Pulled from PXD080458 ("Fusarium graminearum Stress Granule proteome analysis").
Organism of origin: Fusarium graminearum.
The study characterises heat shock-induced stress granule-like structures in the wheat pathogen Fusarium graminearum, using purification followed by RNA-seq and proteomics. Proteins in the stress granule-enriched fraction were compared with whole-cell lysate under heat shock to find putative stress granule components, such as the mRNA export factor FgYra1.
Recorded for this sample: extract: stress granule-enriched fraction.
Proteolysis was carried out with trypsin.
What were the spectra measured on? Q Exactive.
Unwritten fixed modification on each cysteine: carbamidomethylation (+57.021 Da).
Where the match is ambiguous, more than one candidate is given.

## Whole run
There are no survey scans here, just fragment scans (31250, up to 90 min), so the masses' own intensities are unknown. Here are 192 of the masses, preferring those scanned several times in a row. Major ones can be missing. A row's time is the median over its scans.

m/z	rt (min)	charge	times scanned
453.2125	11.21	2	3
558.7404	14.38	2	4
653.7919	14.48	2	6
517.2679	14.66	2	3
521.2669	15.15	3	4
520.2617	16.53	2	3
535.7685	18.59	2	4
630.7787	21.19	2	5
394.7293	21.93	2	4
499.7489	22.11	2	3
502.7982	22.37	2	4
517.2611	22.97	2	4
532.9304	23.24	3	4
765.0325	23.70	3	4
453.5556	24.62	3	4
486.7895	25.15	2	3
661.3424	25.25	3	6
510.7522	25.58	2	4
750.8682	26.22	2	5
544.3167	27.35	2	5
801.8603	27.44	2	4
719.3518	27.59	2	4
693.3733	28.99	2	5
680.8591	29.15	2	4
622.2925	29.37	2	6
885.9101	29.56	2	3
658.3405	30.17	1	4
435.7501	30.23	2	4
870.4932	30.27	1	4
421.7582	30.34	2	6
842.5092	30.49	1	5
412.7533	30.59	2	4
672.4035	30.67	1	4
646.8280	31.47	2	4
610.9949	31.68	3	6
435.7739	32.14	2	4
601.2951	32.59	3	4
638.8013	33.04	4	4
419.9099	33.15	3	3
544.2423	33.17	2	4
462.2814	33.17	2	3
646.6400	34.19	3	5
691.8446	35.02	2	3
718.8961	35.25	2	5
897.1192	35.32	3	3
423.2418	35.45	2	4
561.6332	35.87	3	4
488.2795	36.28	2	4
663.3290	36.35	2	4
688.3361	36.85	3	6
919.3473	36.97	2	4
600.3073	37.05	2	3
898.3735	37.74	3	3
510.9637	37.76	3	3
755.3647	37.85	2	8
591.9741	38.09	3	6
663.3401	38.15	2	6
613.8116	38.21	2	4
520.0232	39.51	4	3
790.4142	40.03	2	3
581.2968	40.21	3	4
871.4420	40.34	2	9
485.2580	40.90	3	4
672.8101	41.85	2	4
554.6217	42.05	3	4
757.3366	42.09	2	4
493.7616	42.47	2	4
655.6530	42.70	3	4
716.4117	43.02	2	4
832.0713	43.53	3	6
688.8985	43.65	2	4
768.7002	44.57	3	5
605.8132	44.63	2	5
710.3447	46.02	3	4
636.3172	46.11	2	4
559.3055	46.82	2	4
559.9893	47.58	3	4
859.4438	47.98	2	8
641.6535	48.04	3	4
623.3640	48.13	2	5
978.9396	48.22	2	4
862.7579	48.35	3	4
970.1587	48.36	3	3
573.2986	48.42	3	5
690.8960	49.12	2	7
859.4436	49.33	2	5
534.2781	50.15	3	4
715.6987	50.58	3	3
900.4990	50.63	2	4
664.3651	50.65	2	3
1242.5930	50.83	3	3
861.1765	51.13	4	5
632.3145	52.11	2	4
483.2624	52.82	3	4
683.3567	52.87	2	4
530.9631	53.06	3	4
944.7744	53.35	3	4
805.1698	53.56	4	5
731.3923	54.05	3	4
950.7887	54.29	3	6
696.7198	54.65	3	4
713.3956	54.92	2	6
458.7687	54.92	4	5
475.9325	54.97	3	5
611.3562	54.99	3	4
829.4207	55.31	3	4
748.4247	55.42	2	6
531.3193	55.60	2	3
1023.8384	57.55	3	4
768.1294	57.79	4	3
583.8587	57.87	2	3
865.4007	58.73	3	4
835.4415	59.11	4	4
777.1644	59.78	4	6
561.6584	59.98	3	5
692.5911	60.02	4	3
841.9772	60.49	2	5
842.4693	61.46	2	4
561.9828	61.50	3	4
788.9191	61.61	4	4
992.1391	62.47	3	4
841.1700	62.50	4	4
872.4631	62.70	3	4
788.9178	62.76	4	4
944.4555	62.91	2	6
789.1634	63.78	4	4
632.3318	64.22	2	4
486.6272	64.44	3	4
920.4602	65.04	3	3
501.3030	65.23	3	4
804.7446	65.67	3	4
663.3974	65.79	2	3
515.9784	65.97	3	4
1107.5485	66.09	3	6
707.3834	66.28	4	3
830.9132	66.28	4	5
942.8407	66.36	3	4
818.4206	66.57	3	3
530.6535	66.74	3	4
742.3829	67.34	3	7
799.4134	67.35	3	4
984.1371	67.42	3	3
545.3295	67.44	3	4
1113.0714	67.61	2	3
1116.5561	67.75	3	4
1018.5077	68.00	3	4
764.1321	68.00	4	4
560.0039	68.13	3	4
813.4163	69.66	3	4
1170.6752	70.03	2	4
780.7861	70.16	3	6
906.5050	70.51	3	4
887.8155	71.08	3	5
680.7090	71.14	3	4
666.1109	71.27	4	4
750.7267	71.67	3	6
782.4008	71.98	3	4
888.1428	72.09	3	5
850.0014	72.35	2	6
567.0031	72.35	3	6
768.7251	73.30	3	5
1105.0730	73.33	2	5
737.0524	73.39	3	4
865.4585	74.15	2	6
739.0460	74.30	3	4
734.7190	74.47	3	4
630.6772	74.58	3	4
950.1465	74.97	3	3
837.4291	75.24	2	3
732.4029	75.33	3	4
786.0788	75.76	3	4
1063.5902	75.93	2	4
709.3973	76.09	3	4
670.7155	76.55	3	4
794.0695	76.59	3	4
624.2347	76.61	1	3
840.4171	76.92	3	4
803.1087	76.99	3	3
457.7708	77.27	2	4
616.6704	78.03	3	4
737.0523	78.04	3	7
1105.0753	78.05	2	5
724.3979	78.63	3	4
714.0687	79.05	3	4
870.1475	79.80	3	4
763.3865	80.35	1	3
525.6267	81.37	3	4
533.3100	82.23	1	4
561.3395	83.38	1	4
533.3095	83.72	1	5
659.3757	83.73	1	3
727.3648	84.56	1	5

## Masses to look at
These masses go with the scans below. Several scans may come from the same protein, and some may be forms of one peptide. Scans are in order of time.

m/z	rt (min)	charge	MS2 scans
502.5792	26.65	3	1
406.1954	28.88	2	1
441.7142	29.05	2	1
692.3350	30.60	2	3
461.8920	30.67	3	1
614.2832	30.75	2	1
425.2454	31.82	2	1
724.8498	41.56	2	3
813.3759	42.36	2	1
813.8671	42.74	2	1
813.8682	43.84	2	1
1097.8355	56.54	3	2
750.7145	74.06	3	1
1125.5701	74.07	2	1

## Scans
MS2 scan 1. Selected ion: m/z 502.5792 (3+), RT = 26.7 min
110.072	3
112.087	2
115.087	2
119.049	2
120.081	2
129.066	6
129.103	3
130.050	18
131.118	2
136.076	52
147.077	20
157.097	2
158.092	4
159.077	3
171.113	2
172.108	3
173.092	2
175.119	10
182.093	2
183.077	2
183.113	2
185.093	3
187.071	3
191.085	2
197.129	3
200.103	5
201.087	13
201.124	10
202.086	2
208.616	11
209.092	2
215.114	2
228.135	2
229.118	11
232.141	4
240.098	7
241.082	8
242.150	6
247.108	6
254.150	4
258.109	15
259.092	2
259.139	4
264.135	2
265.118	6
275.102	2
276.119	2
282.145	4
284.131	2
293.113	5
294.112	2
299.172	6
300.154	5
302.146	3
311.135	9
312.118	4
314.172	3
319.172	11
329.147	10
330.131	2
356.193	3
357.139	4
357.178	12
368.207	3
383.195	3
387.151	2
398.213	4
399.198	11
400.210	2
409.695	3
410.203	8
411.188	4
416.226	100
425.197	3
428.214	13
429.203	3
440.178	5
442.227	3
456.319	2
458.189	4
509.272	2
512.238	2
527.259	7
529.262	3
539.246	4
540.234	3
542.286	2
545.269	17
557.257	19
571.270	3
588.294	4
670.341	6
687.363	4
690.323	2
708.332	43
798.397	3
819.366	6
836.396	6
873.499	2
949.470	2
Fragment ions: y4 at 416.23, Imm-Y at 136.08, y6 at 708.33, b5 at 557.26, y5 at 545.27, int EQ at 258.11, b4 at 428.21, int AE at 201.09, b3 at 357.18, y4-NH3 at 399.20, y4^2 at 208.62, b2 at 229.12, y3 at 319.17, int EQA at 329.15, y1 at 175.12, a2 at 201.12, int EQA-H2O at 311.14, b4-H2O at 410.20, y5-H2O at 527.26, int EQ-H2O at 240.10, y7-NH3 at 819.37, int IQ at 242.15, b6 at 670.34, int YE-CO at 265.12, y7 at 836.40, y4-NH3^2 at 200.10, int YE at 293.11, y1-NH3 at 158.09, b5-H2O at 539.25, y2 at 232.14, int EQAE at 458.19, y4-H2O at 398.21, b4-NH3 at 411.19, int PS at 185.09, y7-H2O^2 at 409.70, a5 at 529.26, int AEI at 314.17, y3-NH3 at 302.15, int QAEI at 442.23, b7 at 798.40, b5-NH3 at 540.23, int AE-CO at 173.09, int AE-H2O at 183.08, y8 at 949.47, y2-NH3 at 215.11, Imm-R-NH3 at 112.09, int YE-H2O at 275.10, y5-H2O^2 at 264.14, int PS-CO at 157.10, y6-H2O at 690.32
Match: VEQAEIQYEPSGR
Chance of being right: 99%
Other contenders: none close

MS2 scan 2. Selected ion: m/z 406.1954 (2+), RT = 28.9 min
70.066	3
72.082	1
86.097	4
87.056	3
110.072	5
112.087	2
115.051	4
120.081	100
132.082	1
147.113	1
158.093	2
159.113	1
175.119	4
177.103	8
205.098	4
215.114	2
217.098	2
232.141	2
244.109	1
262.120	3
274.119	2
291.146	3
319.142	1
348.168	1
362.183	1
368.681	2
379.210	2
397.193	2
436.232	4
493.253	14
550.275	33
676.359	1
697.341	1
Fragment ions: Imm-F at 120.08, y6 at 550.28, y5 at 493.25, int GF-CO at 177.10, int GF at 205.10, y4 at 436.23, y1 at 175.12, b2 at 115.05, a4 at 291.15, b3 at 262.12, a2 at 87.06, prec-H2O^2 at 397.19, y2 at 232.14, y2-NH3 at 215.11, y1-NH3 at 158.09, y3 at 379.21, Imm-R-NH3 at 112.09, b4 at 319.14, b3-H2O at 244.11, y7 at 697.34, y3-NH3 at 362.18
Match: GGFGGGFGR
Chance of being right: 99%
Other contenders: none close

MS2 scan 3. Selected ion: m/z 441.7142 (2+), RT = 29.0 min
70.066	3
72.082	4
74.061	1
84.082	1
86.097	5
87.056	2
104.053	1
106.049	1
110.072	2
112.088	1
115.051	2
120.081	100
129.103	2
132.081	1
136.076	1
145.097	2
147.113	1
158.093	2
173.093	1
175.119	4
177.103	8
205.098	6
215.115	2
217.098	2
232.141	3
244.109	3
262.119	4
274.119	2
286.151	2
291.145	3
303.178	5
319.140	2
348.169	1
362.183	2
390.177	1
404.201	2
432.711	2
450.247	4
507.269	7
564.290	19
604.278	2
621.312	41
Fragment ions: Imm-F at 120.08, y7 at 621.31, y6 at 564.29, int GF-CO at 177.10, y5 at 507.27, int GF at 205.10, y3 at 303.18, y1 at 175.12, b3 at 262.12, y4 at 450.25, a4 at 291.15, y2 at 232.14, b3-H2O at 244.11, b2 at 115.05, a2 at 87.06, y1-NH3 at 158.09, y3-NH3 at 286.15, prec-H2O^2 at 432.71, b4 at 319.14, y2-NH3 at 215.12, Imm-R-NH3 at 112.09
Match: GGFGGGFAGR
Chance of being right: 99%
Other contenders: none close

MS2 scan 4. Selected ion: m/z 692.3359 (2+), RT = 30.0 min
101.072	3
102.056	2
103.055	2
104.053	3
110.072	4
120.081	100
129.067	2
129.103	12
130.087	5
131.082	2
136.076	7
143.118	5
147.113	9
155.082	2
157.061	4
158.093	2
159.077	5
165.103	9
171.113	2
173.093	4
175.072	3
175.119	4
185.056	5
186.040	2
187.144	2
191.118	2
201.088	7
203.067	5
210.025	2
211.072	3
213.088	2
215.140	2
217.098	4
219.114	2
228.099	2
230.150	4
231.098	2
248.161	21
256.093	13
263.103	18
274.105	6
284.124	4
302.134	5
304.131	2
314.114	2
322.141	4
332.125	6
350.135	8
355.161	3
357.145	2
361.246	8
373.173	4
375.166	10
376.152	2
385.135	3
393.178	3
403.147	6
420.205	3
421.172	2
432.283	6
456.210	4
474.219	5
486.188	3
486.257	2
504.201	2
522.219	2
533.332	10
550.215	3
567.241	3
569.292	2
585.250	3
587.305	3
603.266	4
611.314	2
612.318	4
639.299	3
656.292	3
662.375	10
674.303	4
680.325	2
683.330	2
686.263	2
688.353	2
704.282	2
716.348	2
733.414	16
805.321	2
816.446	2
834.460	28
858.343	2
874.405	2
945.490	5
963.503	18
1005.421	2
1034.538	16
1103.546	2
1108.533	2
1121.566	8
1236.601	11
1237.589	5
Fragment ions: Imm-F at 120.08, y8 at 834.46, y2 at 248.16, b2 at 263.10, y9 at 963.50, y10 at 1034.54, y7 at 733.41, int DSA-H2O at 256.09, y1-H2O at 129.10, y12 at 1236.60, y5 at 533.33, y6 at 662.38, y1 at 147.11, b3 at 350.14, y11 at 1121.57, y3 at 361.25, int AE at 201.09, b3-H2O at 332.13, y4 at 432.28, int DSAE at 403.15, int DSA at 274.11, y9-H2O at 945.49, int AET at 302.13, int DS at 203.07, int DS-H2O at 185.06, int SA at 159.08, y1-NH3 at 130.09, int AETA at 373.17, int TA at 173.09, y2-H2O at 230.15, int AET-H2O at 284.12, a3 at 322.14, int DS-CO at 175.07, a4 at 393.18, b5 at 550.22, int SA-CO at 131.08, int ET-H2O at 213.09, Imm-E at 102.06, int IT at 215.14, y8-H2O at 816.45, b7-H2O at 704.28, b10-H2O at 1005.42, int TA-H2O at 155.08, int ET at 231.10, b4 at 421.17, prec-H2O^2 at 683.33, a5 at 522.22, int IT-CO at 187.14
Match: FDSAETAETAITK
Chance of being right: 99%
Other contenders: none close

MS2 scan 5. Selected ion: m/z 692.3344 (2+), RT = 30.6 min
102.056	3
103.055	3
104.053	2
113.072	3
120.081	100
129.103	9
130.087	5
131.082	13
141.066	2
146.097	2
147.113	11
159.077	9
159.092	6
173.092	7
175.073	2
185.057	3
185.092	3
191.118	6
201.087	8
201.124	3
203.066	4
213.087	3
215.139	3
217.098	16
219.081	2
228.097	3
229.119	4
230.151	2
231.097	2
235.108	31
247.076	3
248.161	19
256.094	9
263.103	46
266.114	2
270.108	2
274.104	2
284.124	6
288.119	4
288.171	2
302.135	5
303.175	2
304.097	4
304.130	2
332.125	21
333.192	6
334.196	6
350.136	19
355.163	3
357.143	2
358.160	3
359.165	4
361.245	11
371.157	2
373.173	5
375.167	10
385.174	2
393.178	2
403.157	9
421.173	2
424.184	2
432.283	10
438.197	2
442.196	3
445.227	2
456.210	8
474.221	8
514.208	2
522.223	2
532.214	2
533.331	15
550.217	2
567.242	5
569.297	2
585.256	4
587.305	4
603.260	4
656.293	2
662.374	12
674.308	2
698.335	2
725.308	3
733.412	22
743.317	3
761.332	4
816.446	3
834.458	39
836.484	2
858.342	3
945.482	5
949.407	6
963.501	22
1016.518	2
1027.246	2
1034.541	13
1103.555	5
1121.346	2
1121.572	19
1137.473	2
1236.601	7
Same precursor as scan 4. Shared peaks include scan 4's y5, y6, y7, y8, y9, y10, y11 and y12.
Fragment ions: Imm-F at 120.08, b2 at 263.10, y8 at 834.46, a2 at 235.11, y9 at 963.50, y7 at 733.41, b3-H2O at 332.13, b3 at 350.14, y11 at 1121.57, y2 at 248.16, y5 at 533.33, y10 at 1034.54, int SA-CO at 131.08, y6 at 662.37, y1 at 147.11, y3 at 361.25, y4 at 432.28, int SA at 159.08, int DSA-H2O at 256.09, y1-H2O at 129.10, int AE at 201.09, int TA at 173.09, y12 at 1236.60, int AET-H2O at 284.12, int AET at 302.14, y1-NH3 at 130.09, int AETA at 373.17, y11-H2O at 1103.56, int SAE at 288.12, int DS at 203.07, Imm-E at 102.06, int ET-H2O at 213.09, int IT at 215.14, y8-H2O at 816.45, int DS-H2O at 185.06, a4 at 393.18, int DSA at 274.10, int ET at 231.10, b5 at 550.22, b4 at 421.17, y2-H2O at 230.15, int SAE-H2O at 270.11, a5 at 522.22, int SA-H2O at 141.07, int DS-CO at 175.07
Match: FDSAETAETAITK
Chance of being right: 99%
Other contenders: none close

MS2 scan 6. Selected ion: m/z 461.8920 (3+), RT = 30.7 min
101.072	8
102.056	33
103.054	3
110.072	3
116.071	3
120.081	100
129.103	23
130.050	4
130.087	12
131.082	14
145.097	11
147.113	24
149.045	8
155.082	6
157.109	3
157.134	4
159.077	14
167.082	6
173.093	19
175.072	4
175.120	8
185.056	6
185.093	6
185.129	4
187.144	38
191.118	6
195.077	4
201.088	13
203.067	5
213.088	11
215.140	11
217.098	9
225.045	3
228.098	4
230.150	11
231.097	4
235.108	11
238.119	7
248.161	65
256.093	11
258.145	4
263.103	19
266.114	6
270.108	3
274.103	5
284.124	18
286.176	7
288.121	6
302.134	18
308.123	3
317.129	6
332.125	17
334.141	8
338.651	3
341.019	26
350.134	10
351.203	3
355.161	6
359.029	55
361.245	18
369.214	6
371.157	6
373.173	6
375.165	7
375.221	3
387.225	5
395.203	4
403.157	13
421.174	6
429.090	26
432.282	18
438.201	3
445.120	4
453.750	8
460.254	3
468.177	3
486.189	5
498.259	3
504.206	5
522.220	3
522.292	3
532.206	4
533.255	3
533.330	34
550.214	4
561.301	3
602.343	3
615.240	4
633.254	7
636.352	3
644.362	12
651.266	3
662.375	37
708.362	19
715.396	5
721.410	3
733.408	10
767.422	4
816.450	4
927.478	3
The same neutral mass as scan 5, at another charge and at about the same time. Recurring here: scan 5's b5, y1, y2, y3, y4, y5, y6 and y7.
Fragment ions: Imm-F at 120.08, y2 at 248.16, int IT-CO at 187.14, y6 at 662.38, y5 at 533.33, Imm-E at 102.06, y1 at 147.11, y1-H2O at 129.10, b2 at 263.10, int TA at 173.09, int AET at 302.13, y4 at 432.28, y3 at 361.25, int AET-H2O at 284.12, b3-H2O at 332.13, int SA at 159.08, int SA-CO at 131.08, int AE at 201.09, b4-H2O at 403.16, y6-H2O at 644.36, y1-NH3 at 130.09, int IT at 215.14, a2 at 235.11, int TA-CO at 145.10, int ET-H2O at 213.09, int DSA-H2O at 256.09, y2-H2O at 230.15, b3 at 350.13, y7 at 733.41, b6-H2O at 633.25, int TAI at 286.18, int DS-H2O at 185.06, int TA-H2O at 155.08, int AETA at 373.17, int SAE at 288.12, b4 at 421.17, y7-H2O at 715.40, int DS at 203.07, int DSA at 274.10, int TAIT at 387.23, b5 at 550.21, b5-H2O at 532.21, int ET at 231.10, int AI at 185.13, int DS-CO at 175.07, y8-H2O at 816.45, int AI-CO at 157.13, b6 at 651.27, y2-NH3^2 at 116.07, int SAE-H2O at 270.11, a5 at 522.22
Match: FDSAETAETAITK
Chance of being right: 99%
Other contenders: none close

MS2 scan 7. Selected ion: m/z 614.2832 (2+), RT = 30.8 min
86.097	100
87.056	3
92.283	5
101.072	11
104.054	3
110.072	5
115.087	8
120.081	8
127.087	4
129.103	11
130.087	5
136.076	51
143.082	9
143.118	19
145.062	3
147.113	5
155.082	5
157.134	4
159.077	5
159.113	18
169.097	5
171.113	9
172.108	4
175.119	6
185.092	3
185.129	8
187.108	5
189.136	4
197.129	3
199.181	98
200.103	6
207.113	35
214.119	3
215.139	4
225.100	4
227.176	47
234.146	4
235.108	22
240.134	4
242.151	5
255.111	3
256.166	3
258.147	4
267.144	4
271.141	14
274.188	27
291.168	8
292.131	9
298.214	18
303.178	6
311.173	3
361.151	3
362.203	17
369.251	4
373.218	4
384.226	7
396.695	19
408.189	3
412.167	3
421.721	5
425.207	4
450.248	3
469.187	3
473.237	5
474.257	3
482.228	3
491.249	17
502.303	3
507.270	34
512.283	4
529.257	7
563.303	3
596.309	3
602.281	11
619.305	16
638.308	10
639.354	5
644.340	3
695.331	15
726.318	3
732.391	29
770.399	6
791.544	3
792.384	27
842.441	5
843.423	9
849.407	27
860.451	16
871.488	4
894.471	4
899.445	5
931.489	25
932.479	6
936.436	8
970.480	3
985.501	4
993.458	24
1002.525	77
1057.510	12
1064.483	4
Fragment ions: Imm-Y at 136.08, a2 at 207.11, y5 at 507.27, y8 at 792.38, y9 at 849.41, y11 at 993.46, b2 at 235.11, y8^2 at 396.70, y7 at 695.33, y6 at 638.31, b3 at 292.13, y10 at 936.44, Imm-F at 120.08, y3 at 303.18, y1-NH3 at 172.11, y1 at 189.14, y9^2 at 425.21, Imm-M at 104.05, y4 at 450.25, b4-H2O at 361.15
Match: YAGSGPGMGFGGR[+14.0157]
Chance of being right: 85%
Other contenders: none close

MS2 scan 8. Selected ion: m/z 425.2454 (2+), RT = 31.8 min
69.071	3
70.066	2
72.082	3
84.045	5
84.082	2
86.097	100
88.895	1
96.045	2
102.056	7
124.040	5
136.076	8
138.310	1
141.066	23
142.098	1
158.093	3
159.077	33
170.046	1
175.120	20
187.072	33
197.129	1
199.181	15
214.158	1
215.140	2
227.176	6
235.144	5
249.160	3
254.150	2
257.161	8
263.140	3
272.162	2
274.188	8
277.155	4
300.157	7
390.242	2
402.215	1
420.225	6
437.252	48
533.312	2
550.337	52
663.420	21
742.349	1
Fragment ions: Imm-L/I at 86.10, y4 at 550.34, y3 at 437.25, a2 at 159.08, b2 at 187.07, y5 at 663.42, y1 at 175.12, int II-CO at 199.18, y2 at 274.19, y2-NH3 at 257.16, Imm-Y at 136.08, Imm-E at 102.06, b3 at 300.16, int II at 227.18, y3-NH3 at 420.23, int YV-CO at 235.14, Imm-E-H2O at 84.05, int IY at 277.16, int YV at 263.14, y1-NH3 at 158.09, Imm-V at 72.08, int IY-CO at 249.16, a3 at 272.16, y4-NH3 at 533.31, int IIY at 390.24
Match: GEIIYVR
Chance of being right: 99%
Other contenders: none close

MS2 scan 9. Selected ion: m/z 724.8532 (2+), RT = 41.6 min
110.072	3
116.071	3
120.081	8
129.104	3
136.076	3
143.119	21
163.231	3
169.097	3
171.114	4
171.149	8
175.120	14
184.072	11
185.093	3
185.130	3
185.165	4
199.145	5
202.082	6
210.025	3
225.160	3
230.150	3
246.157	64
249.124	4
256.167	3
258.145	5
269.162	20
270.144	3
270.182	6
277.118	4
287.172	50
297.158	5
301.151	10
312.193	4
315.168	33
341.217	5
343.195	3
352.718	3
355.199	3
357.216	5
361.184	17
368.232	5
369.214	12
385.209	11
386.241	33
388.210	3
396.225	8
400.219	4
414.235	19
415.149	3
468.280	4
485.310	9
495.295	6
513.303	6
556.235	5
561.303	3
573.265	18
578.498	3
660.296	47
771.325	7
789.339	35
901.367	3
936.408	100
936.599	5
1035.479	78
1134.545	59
Fragment ions: y8 at 936.41, y9 at 1035.48, y2 at 246.16, y10 at 1134.55, a4 at 287.17, y6 at 660.30, y7 at 789.34, a5 at 386.24, b4 at 315.17, int GI-CO at 143.12, b5 at 414.24, y5 at 573.27, y3 at 361.18, y1 at 175.12, b3-H2O at 184.07, a6 at 485.31, Imm-F at 120.08, int VV-CO at 171.15, b5-H2O at 396.23, y7-H2O at 771.33, b6-H2O at 495.30, int GIV at 270.18, b6 at 513.30, b3 at 202.08, y5-NH3 at 556.24, int VV at 199.15, int SGI at 258.15, b4-H2O at 297.16, int SGIV at 357.22, int GI at 171.11, int FE-CO at 249.12, int FE at 277.12, int SPDD at 415.15, int SP at 185.09
Match: GSGIVVFESPDDAR
Chance of being right: 99%
Other contenders: none close

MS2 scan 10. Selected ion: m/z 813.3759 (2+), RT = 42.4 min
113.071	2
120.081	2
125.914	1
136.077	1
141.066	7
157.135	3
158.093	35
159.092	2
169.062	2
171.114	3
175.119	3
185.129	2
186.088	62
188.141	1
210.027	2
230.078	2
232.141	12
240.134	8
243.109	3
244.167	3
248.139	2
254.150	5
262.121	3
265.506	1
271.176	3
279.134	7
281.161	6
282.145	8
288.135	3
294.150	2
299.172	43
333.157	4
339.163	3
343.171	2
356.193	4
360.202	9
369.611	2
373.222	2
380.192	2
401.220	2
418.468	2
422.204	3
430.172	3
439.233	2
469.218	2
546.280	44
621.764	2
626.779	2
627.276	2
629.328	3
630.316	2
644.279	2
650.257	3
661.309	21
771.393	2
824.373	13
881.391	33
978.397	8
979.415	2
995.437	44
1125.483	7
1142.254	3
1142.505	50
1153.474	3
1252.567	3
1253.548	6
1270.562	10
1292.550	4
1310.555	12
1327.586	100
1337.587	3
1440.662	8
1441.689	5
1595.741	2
Fragment ions: y11 at 1327.59, b2 at 186.09, y9 at 1142.51, y8 at 995.44, y4 at 546.28, b3 at 299.17, a2 at 158.09, y7 at 881.39, y5 at 661.31, y6 at 824.37, y2 at 232.14, y11-NH3 at 1310.56, y10 at 1270.56, y3 at 360.20, y12 at 1440.66, b3-NH3 at 282.15, y9-NH3 at 1125.48, y10-NH3 at 1253.55, b3-H2O at 281.16, int GQF at 333.16, b4 at 356.19, a3 at 271.18, int AI-CO at 157.14, y1 at 175.12, int DWQ at 430.17, int IG at 171.11, b4-NH3 at 339.16, int FN at 262.12, y10-NH3^2 at 627.28, int AI at 185.13, b2-NH3 at 169.06, Imm-F at 120.08, y3-NH3 at 343.17, y10-H2O^2 at 626.78, y5-NH3 at 644.28, Imm-W at 159.09, Imm-Y at 136.08
Match: NAIGQFNGYDWQGR
Chance of being right: 99%
Other contenders: none close

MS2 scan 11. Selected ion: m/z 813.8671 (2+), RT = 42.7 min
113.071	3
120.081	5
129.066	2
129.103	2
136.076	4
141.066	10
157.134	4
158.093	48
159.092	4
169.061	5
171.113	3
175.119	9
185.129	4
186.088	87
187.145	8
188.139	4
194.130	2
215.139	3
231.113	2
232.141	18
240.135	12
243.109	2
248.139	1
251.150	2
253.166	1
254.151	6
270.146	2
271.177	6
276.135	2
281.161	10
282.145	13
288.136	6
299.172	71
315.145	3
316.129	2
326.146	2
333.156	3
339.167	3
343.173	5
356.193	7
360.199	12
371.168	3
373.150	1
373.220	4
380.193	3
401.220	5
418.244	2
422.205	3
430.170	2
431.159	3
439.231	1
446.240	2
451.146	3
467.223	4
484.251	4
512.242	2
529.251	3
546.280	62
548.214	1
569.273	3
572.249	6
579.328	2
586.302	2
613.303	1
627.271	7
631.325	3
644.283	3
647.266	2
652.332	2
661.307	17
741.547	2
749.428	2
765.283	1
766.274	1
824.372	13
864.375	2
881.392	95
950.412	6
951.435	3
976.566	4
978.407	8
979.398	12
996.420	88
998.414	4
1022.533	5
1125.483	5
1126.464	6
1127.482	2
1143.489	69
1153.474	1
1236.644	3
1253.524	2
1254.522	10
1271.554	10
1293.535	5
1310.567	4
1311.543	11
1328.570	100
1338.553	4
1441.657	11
Relative to scan 10, the neutral mass is about 0.98 Da heavier. Recurring here: scan 10's b4, y1, y2, y3, y4, y5, y6 and y7. Shifted by that mass: that scan's y8 to 996.42, y9 to 1143.49, y10 to 1271.55, y11 to 1328.57, y12 to 1441.66.
Fragment ions: y11 at 1328.57, y7 at 881.39, y8 at 996.42, b2 at 186.09, b3 at 299.17, y9 at 1143.49, y4 at 546.28, a2 at 158.09, y2 at 232.14, y5 at 661.31, b3-NH3 at 282.15, y6 at 824.37, y3 at 360.20, y8-NH3 at 979.40, y11-NH3 at 1311.54, y12 at 1441.66, y10 at 1271.55, y10-NH3 at 1254.52, b3-H2O at 281.16, y1 at 175.12, y8-H2O at 978.41, y10-H2O^2 at 627.27, b4 at 356.19, a3 at 271.18, y9^2 at 572.25, y9-NH3 at 1126.46, y3-NH3 at 343.17, y9-H2O at 1125.48, b2-NH3 at 169.06, Imm-F at 120.08, y11-H2O at 1310.57, b5-NH3 at 467.22, Imm-Y at 136.08, int AI at 185.13, int AI-CO at 157.13, b5 at 484.25, Imm-W at 159.09, int N[+0.9840]GYD at 451.15, y5-NH3 at 644.28, int IG at 171.11, int GQF at 333.16, b6 at 631.33, b4-NH3 at 339.17, y4-NH3 at 529.25, int WQ at 315.15, int DWQ at 430.17, int IGQF at 446.24, int QF at 276.14, int QF-CO at 248.14
Match: NAIGQFN[+0.9840]GYDWQGR
Chance of being right: 99%
Other contenders: none close

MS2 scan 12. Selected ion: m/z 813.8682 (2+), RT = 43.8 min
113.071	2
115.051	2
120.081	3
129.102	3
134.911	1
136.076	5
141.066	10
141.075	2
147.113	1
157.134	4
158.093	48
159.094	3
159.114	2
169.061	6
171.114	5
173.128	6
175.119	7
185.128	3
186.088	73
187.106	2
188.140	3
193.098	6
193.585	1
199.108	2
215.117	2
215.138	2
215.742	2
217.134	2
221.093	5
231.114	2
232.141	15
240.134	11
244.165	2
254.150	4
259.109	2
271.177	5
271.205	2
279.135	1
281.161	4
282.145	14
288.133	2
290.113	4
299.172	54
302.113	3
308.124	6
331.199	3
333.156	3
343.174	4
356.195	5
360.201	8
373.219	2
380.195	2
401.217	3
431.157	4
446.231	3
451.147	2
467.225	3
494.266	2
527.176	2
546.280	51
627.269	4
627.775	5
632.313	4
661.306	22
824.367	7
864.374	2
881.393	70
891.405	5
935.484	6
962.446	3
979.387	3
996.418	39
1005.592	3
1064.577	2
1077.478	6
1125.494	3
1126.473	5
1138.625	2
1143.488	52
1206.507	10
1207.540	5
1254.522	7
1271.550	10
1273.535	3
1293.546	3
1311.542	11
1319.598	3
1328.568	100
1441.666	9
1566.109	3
The same precursor as scan 11. The peaks in common include that scan's y5, y6, y7, y8, y9, y10, y11 and y12.
Fragment ions: y11 at 1328.57, b2 at 186.09, y7 at 881.39, b3 at 299.17, y9 at 1143.49, y4 at 546.28, a2 at 158.09, y8 at 996.42, y5 at 661.31, y2 at 232.14, b3-NH3 at 282.15, y11-NH3 at 1311.54, y10 at 1271.55, y12 at 1441.67, y3 at 360.20, y1 at 175.12, y10-NH3 at 1254.52, y6 at 824.37, int GY-CO at 193.10, b2-NH3 at 169.06, a3 at 271.18, int GY at 221.09, int IG at 171.11, Imm-Y at 136.08, b4 at 356.20, y10-H2O^2 iso1 at 627.78, int AI-CO at 157.13, b3-H2O at 281.16, y10-H2O^2 at 627.27, y3-NH3 at 343.17, int GQF at 333.16, Imm-F at 120.08, Imm-W at 159.09, y8-NH3 at 979.39, b5-NH3 at 467.23, int DW at 302.11, int AI at 185.13, int N[+0.9840]GYD at 451.15, y2-NH3 at 215.12
Match: NAIGQFN[+0.9840]GYDWQGR
Chance of being right: 99%
Other contenders: none close

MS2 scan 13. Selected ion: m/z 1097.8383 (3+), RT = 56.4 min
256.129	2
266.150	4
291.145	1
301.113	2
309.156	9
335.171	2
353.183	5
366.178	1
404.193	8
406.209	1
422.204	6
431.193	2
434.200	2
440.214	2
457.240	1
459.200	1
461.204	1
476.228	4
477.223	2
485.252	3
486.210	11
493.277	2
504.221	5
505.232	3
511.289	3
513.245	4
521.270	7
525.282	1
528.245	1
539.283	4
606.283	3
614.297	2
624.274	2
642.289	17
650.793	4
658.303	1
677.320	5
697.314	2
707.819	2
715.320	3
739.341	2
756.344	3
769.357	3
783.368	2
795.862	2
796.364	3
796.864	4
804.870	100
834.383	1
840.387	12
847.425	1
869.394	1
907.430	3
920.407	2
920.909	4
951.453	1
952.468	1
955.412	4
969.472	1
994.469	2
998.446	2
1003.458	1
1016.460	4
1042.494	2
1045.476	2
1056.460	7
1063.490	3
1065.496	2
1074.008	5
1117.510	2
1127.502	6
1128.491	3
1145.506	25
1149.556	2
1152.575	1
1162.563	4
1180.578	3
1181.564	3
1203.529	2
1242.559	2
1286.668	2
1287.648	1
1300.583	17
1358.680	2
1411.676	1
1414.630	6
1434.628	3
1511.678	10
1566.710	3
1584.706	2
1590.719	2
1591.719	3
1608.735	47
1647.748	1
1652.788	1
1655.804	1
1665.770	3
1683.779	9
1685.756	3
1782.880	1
Fragment ions: y15^2 at 804.87, y15 at 1608.74, b14 at 1145.51, y12 at 1300.58, y12-NH3^2 at 642.29, y8 at 840.39, b7-H2O at 486.21, y14 at 1511.68, int PPN at 309.16, b20 at 1683.78, y10 at 1056.46, y13 at 1414.63, b14-H2O at 1127.50, int PPAS at 353.18, y21^2 at 1074.01, b7 at 504.22, y7 at 677.32, int PGGPGF at 513.25, y15-NH3^2 iso1 at 796.86, b13 at 1016.46, y12^2 at 650.79, int PPA at 266.15, y9 at 955.41, a7 at 476.23, int PPASSV at 539.28, y15-NH3^2 at 796.36, b20-H2O at 1665.77, b10 at 715.32, b19-H2O at 1566.71, y15-NH3 at 1591.72, y6 at 606.28, y5 at 505.23, y14^2 at 756.34, b10-H2O at 697.31, y4 at 434.20, a14 at 1117.51, y11 at 1203.53, y15-H2O at 1590.72, y13^2 at 707.82, y15-H2O^2 at 795.86, int PPASS at 440.21, int PGFE at 431.19, y21-NH3^2 at 1065.50, b13-H2O at 998.45, int PAS at 256.13, b15 at 1242.56, b19 at 1584.71, int PFTD at 461.20, int PGGPG at 366.18, b9 at 658.30, b12 at 869.39, int PGFEP at 528.25, int PPNP at 406.21
Match: GGFGGGAPGGPGFEPPASSVPPNPFTDYATAGSDR
Chance of being right: 99%
Other contenders: none close

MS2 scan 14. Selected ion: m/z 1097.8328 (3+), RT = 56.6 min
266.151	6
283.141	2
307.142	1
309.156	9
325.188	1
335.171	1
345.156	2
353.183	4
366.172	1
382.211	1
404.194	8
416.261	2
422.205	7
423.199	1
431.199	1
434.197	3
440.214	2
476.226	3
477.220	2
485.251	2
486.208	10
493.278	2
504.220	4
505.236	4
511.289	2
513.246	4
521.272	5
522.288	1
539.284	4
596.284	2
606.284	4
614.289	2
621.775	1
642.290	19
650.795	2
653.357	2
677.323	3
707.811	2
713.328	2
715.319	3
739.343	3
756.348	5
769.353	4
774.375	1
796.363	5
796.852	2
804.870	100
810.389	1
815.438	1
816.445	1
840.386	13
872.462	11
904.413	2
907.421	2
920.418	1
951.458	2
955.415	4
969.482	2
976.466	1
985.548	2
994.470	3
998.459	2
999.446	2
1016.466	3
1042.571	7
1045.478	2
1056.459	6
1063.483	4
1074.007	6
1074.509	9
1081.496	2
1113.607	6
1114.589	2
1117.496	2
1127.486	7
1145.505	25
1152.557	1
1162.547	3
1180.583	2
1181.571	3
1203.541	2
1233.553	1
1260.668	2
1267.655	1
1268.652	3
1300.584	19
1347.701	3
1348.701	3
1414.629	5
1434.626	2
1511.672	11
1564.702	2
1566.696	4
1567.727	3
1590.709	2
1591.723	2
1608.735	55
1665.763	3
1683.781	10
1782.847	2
The same precursor as scan 13 and at about the same time. Recurring here: scan 13's y12^2, y13, y13^2, y14, y14^2, y15, y15^2 and y21^2.
Fragment ions: y15^2 at 804.87, y15 at 1608.74, b14 at 1145.51, y12 at 1300.58, y8 at 840.39, y14 at 1511.67, b7-H2O at 486.21, b20 at 1683.78, y21^2 iso1 at 1074.51, int PPN at 309.16, b14-H2O at 1127.49, y10 at 1056.46, y21^2 at 1074.01, int PPA at 266.15, y14^2 at 756.35, y13 at 1414.63, y15-NH3^2 at 796.36, y6 at 606.28, b7 at 504.22, y5 at 505.24, b19-H2O at 1566.70, y9 at 955.42, int PGGPGF at 513.25, int PPAS at 353.18, int PPASSV at 539.28, b20-H2O at 1665.76, b13 at 1016.47, y4 at 434.20, b10 at 715.32, a7 at 476.23, y7 at 677.32, y15-H2O iso1 at 1591.72, y11 at 1203.54, b13-H2O at 998.46, int GGAP at 283.14, y12^2 at 650.80, int PPASS at 440.21, y15-H2O at 1590.71, y13^2 at 707.81
Match: GGFGGGAPGGPGFEPPASSVPPNPFTDYATAGSDR
Chance of being right: 90%
Other contenders: none close

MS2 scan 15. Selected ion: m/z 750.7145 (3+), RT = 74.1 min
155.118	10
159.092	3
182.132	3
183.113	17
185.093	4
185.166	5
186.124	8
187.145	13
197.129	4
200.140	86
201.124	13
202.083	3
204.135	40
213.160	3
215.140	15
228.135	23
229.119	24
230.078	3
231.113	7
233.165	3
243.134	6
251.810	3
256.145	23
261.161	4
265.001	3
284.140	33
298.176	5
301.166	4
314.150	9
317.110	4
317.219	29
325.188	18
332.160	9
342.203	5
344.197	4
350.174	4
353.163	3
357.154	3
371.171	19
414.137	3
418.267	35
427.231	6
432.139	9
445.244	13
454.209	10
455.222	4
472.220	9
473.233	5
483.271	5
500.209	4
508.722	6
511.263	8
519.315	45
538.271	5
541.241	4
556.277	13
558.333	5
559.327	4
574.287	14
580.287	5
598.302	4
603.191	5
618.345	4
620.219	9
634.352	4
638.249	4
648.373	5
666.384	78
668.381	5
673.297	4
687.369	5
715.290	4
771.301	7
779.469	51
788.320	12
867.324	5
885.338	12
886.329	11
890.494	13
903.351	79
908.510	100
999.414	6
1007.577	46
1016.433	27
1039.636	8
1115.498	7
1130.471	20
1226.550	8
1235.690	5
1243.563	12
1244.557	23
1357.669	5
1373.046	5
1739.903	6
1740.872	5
Fragment ions: y8 at 908.51, a2 at 200.14, y6 at 666.38, y7 at 779.47, y9 at 1007.58, y5 at 519.32, y2 at 204.14, y4 at 418.27, int PW at 284.14, y3 at 317.22, int DL at 229.12, int PW-CO at 256.15, b2 at 228.14, b10 at 1130.47, int PWS at 371.17, b3 at 325.19, int TI at 215.14, y8-H2O at 890.49, int TI-CO at 187.15, y4-NH3^2 at 201.12, b11 at 1243.56, int PWST at 472.22, int SNDD at 432.14, int FTT-H2O at 332.16, b4 at 511.26, y2-H2O at 186.12, int EL at 243.13, y6-H2O at 648.37, int LVE at 342.20, a4 at 483.27, b5-H2O at 580.29, y11 at 1235.69, int LV-CO at 185.17, b5 at 598.30, int PWSTSN at 673.30, int SND at 317.11, int LF at 261.16, y11^2 at 618.35, int TI-H2O at 197.13, int FTT at 350.17, Imm-W at 159.09, int LV at 213.16, int PWS-H2O at 353.16, int LF-CO at 233.17, int ND at 230.08, int SN at 202.08
Match: NLPWSTSNDDLVELFTTIGK
Chance of being right: 99%
Other contenders: none close

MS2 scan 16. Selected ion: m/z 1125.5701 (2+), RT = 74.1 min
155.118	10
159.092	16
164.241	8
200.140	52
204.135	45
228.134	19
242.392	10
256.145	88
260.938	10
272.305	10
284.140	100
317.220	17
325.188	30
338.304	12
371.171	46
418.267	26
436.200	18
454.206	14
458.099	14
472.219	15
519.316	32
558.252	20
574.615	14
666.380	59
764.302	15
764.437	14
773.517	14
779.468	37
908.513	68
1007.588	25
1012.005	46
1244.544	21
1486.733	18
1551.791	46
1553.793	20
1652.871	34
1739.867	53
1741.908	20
Same neutral mass as scan 15, at another charge and at about the same time. Recurring here: scan 15's y2, y3, y4, y5, y6, y7, y8 and y9.
Fragment ions: int PW at 284.14, int PW-CO at 256.15, y8 at 908.51, y6 at 666.38, y16 at 1739.87, a2 at 200.14, y14 at 1551.79, int PWS at 371.17, y18^2 at 1012.01, y2 at 204.14, y7 at 779.47, y5 at 519.32, b3 at 325.19, y4 at 418.27, y9 at 1007.59, b2 at 228.13, y3 at 317.22, Imm-W at 159.09, int PWST at 472.22
Match: NLPWSTSNDDLVELFTTIGK
Chance of being right: 99%
Other contenders: none close

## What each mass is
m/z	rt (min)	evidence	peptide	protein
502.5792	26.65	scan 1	VEQAEIQYEPSGR	Chromosome 4, complete genome (A0A1C3YLE5)
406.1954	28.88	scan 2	GGFGGGFGR	Chromosome 4, complete genome (A0A1C3YLE5)
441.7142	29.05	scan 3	GGFGGGFAGR	Chromosome 4, complete genome (A0A1C3YLE5)
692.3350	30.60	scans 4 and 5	FDSAETAETAITK	Chromosome 4, complete genome (A0A1C3YLE5)
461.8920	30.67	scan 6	FDSAETAETAITK	Chromosome 4, complete genome (A0A1C3YLE5)
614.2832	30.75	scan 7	YAGSGPGMGFGGR[+14.0157]	Chromosome 4, complete genome (A0A1C3YLE5)
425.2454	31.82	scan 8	GEIIYVR	Chromosome 4, complete genome (A0A1C3YLE5)
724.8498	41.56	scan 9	GSGIVVFESPDDAR	Chromosome 4, complete genome (A0A1C3YLE5)
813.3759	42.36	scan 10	NAIGQFNGYDWQGR	Chromosome 4, complete genome (A0A1C3YLE5)
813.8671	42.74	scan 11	NAIGQFN[+0.9840]GYDWQGR	Chromosome 4, complete genome (A0A1C3YLE5)
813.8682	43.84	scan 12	NAIGQFN[+0.9840]GYDWQGR	Chromosome 4, complete genome (A0A1C3YLE5)
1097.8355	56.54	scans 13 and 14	GGFGGGAPGGPGFEPPASSVPPNPFTDYATAGSDR	Chromosome 4, complete genome (A0A1C3YLE5)
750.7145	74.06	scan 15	NLPWSTSNDDLVELFTTIGK	Chromosome 4, complete genome (A0A1C3YLE5)
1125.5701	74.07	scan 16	NLPWSTSNDDLVELFTTIGK	Chromosome 4, complete genome (A0A1C3YLE5)

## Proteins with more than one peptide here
- Scans 1, 2, 3, 4, 5, 6, 7, 8, 9, 10, 11, 12, 13, 14, 15 and 16: 10 peptides of Chromosome 4, complete genome (FGRAMPH1_01T26155, A0A1C3YLE5, Gibberella zeae). These scans cover residues 270-297, 306-318, 327-336, 344-427 and 436-448 of its 489 residues.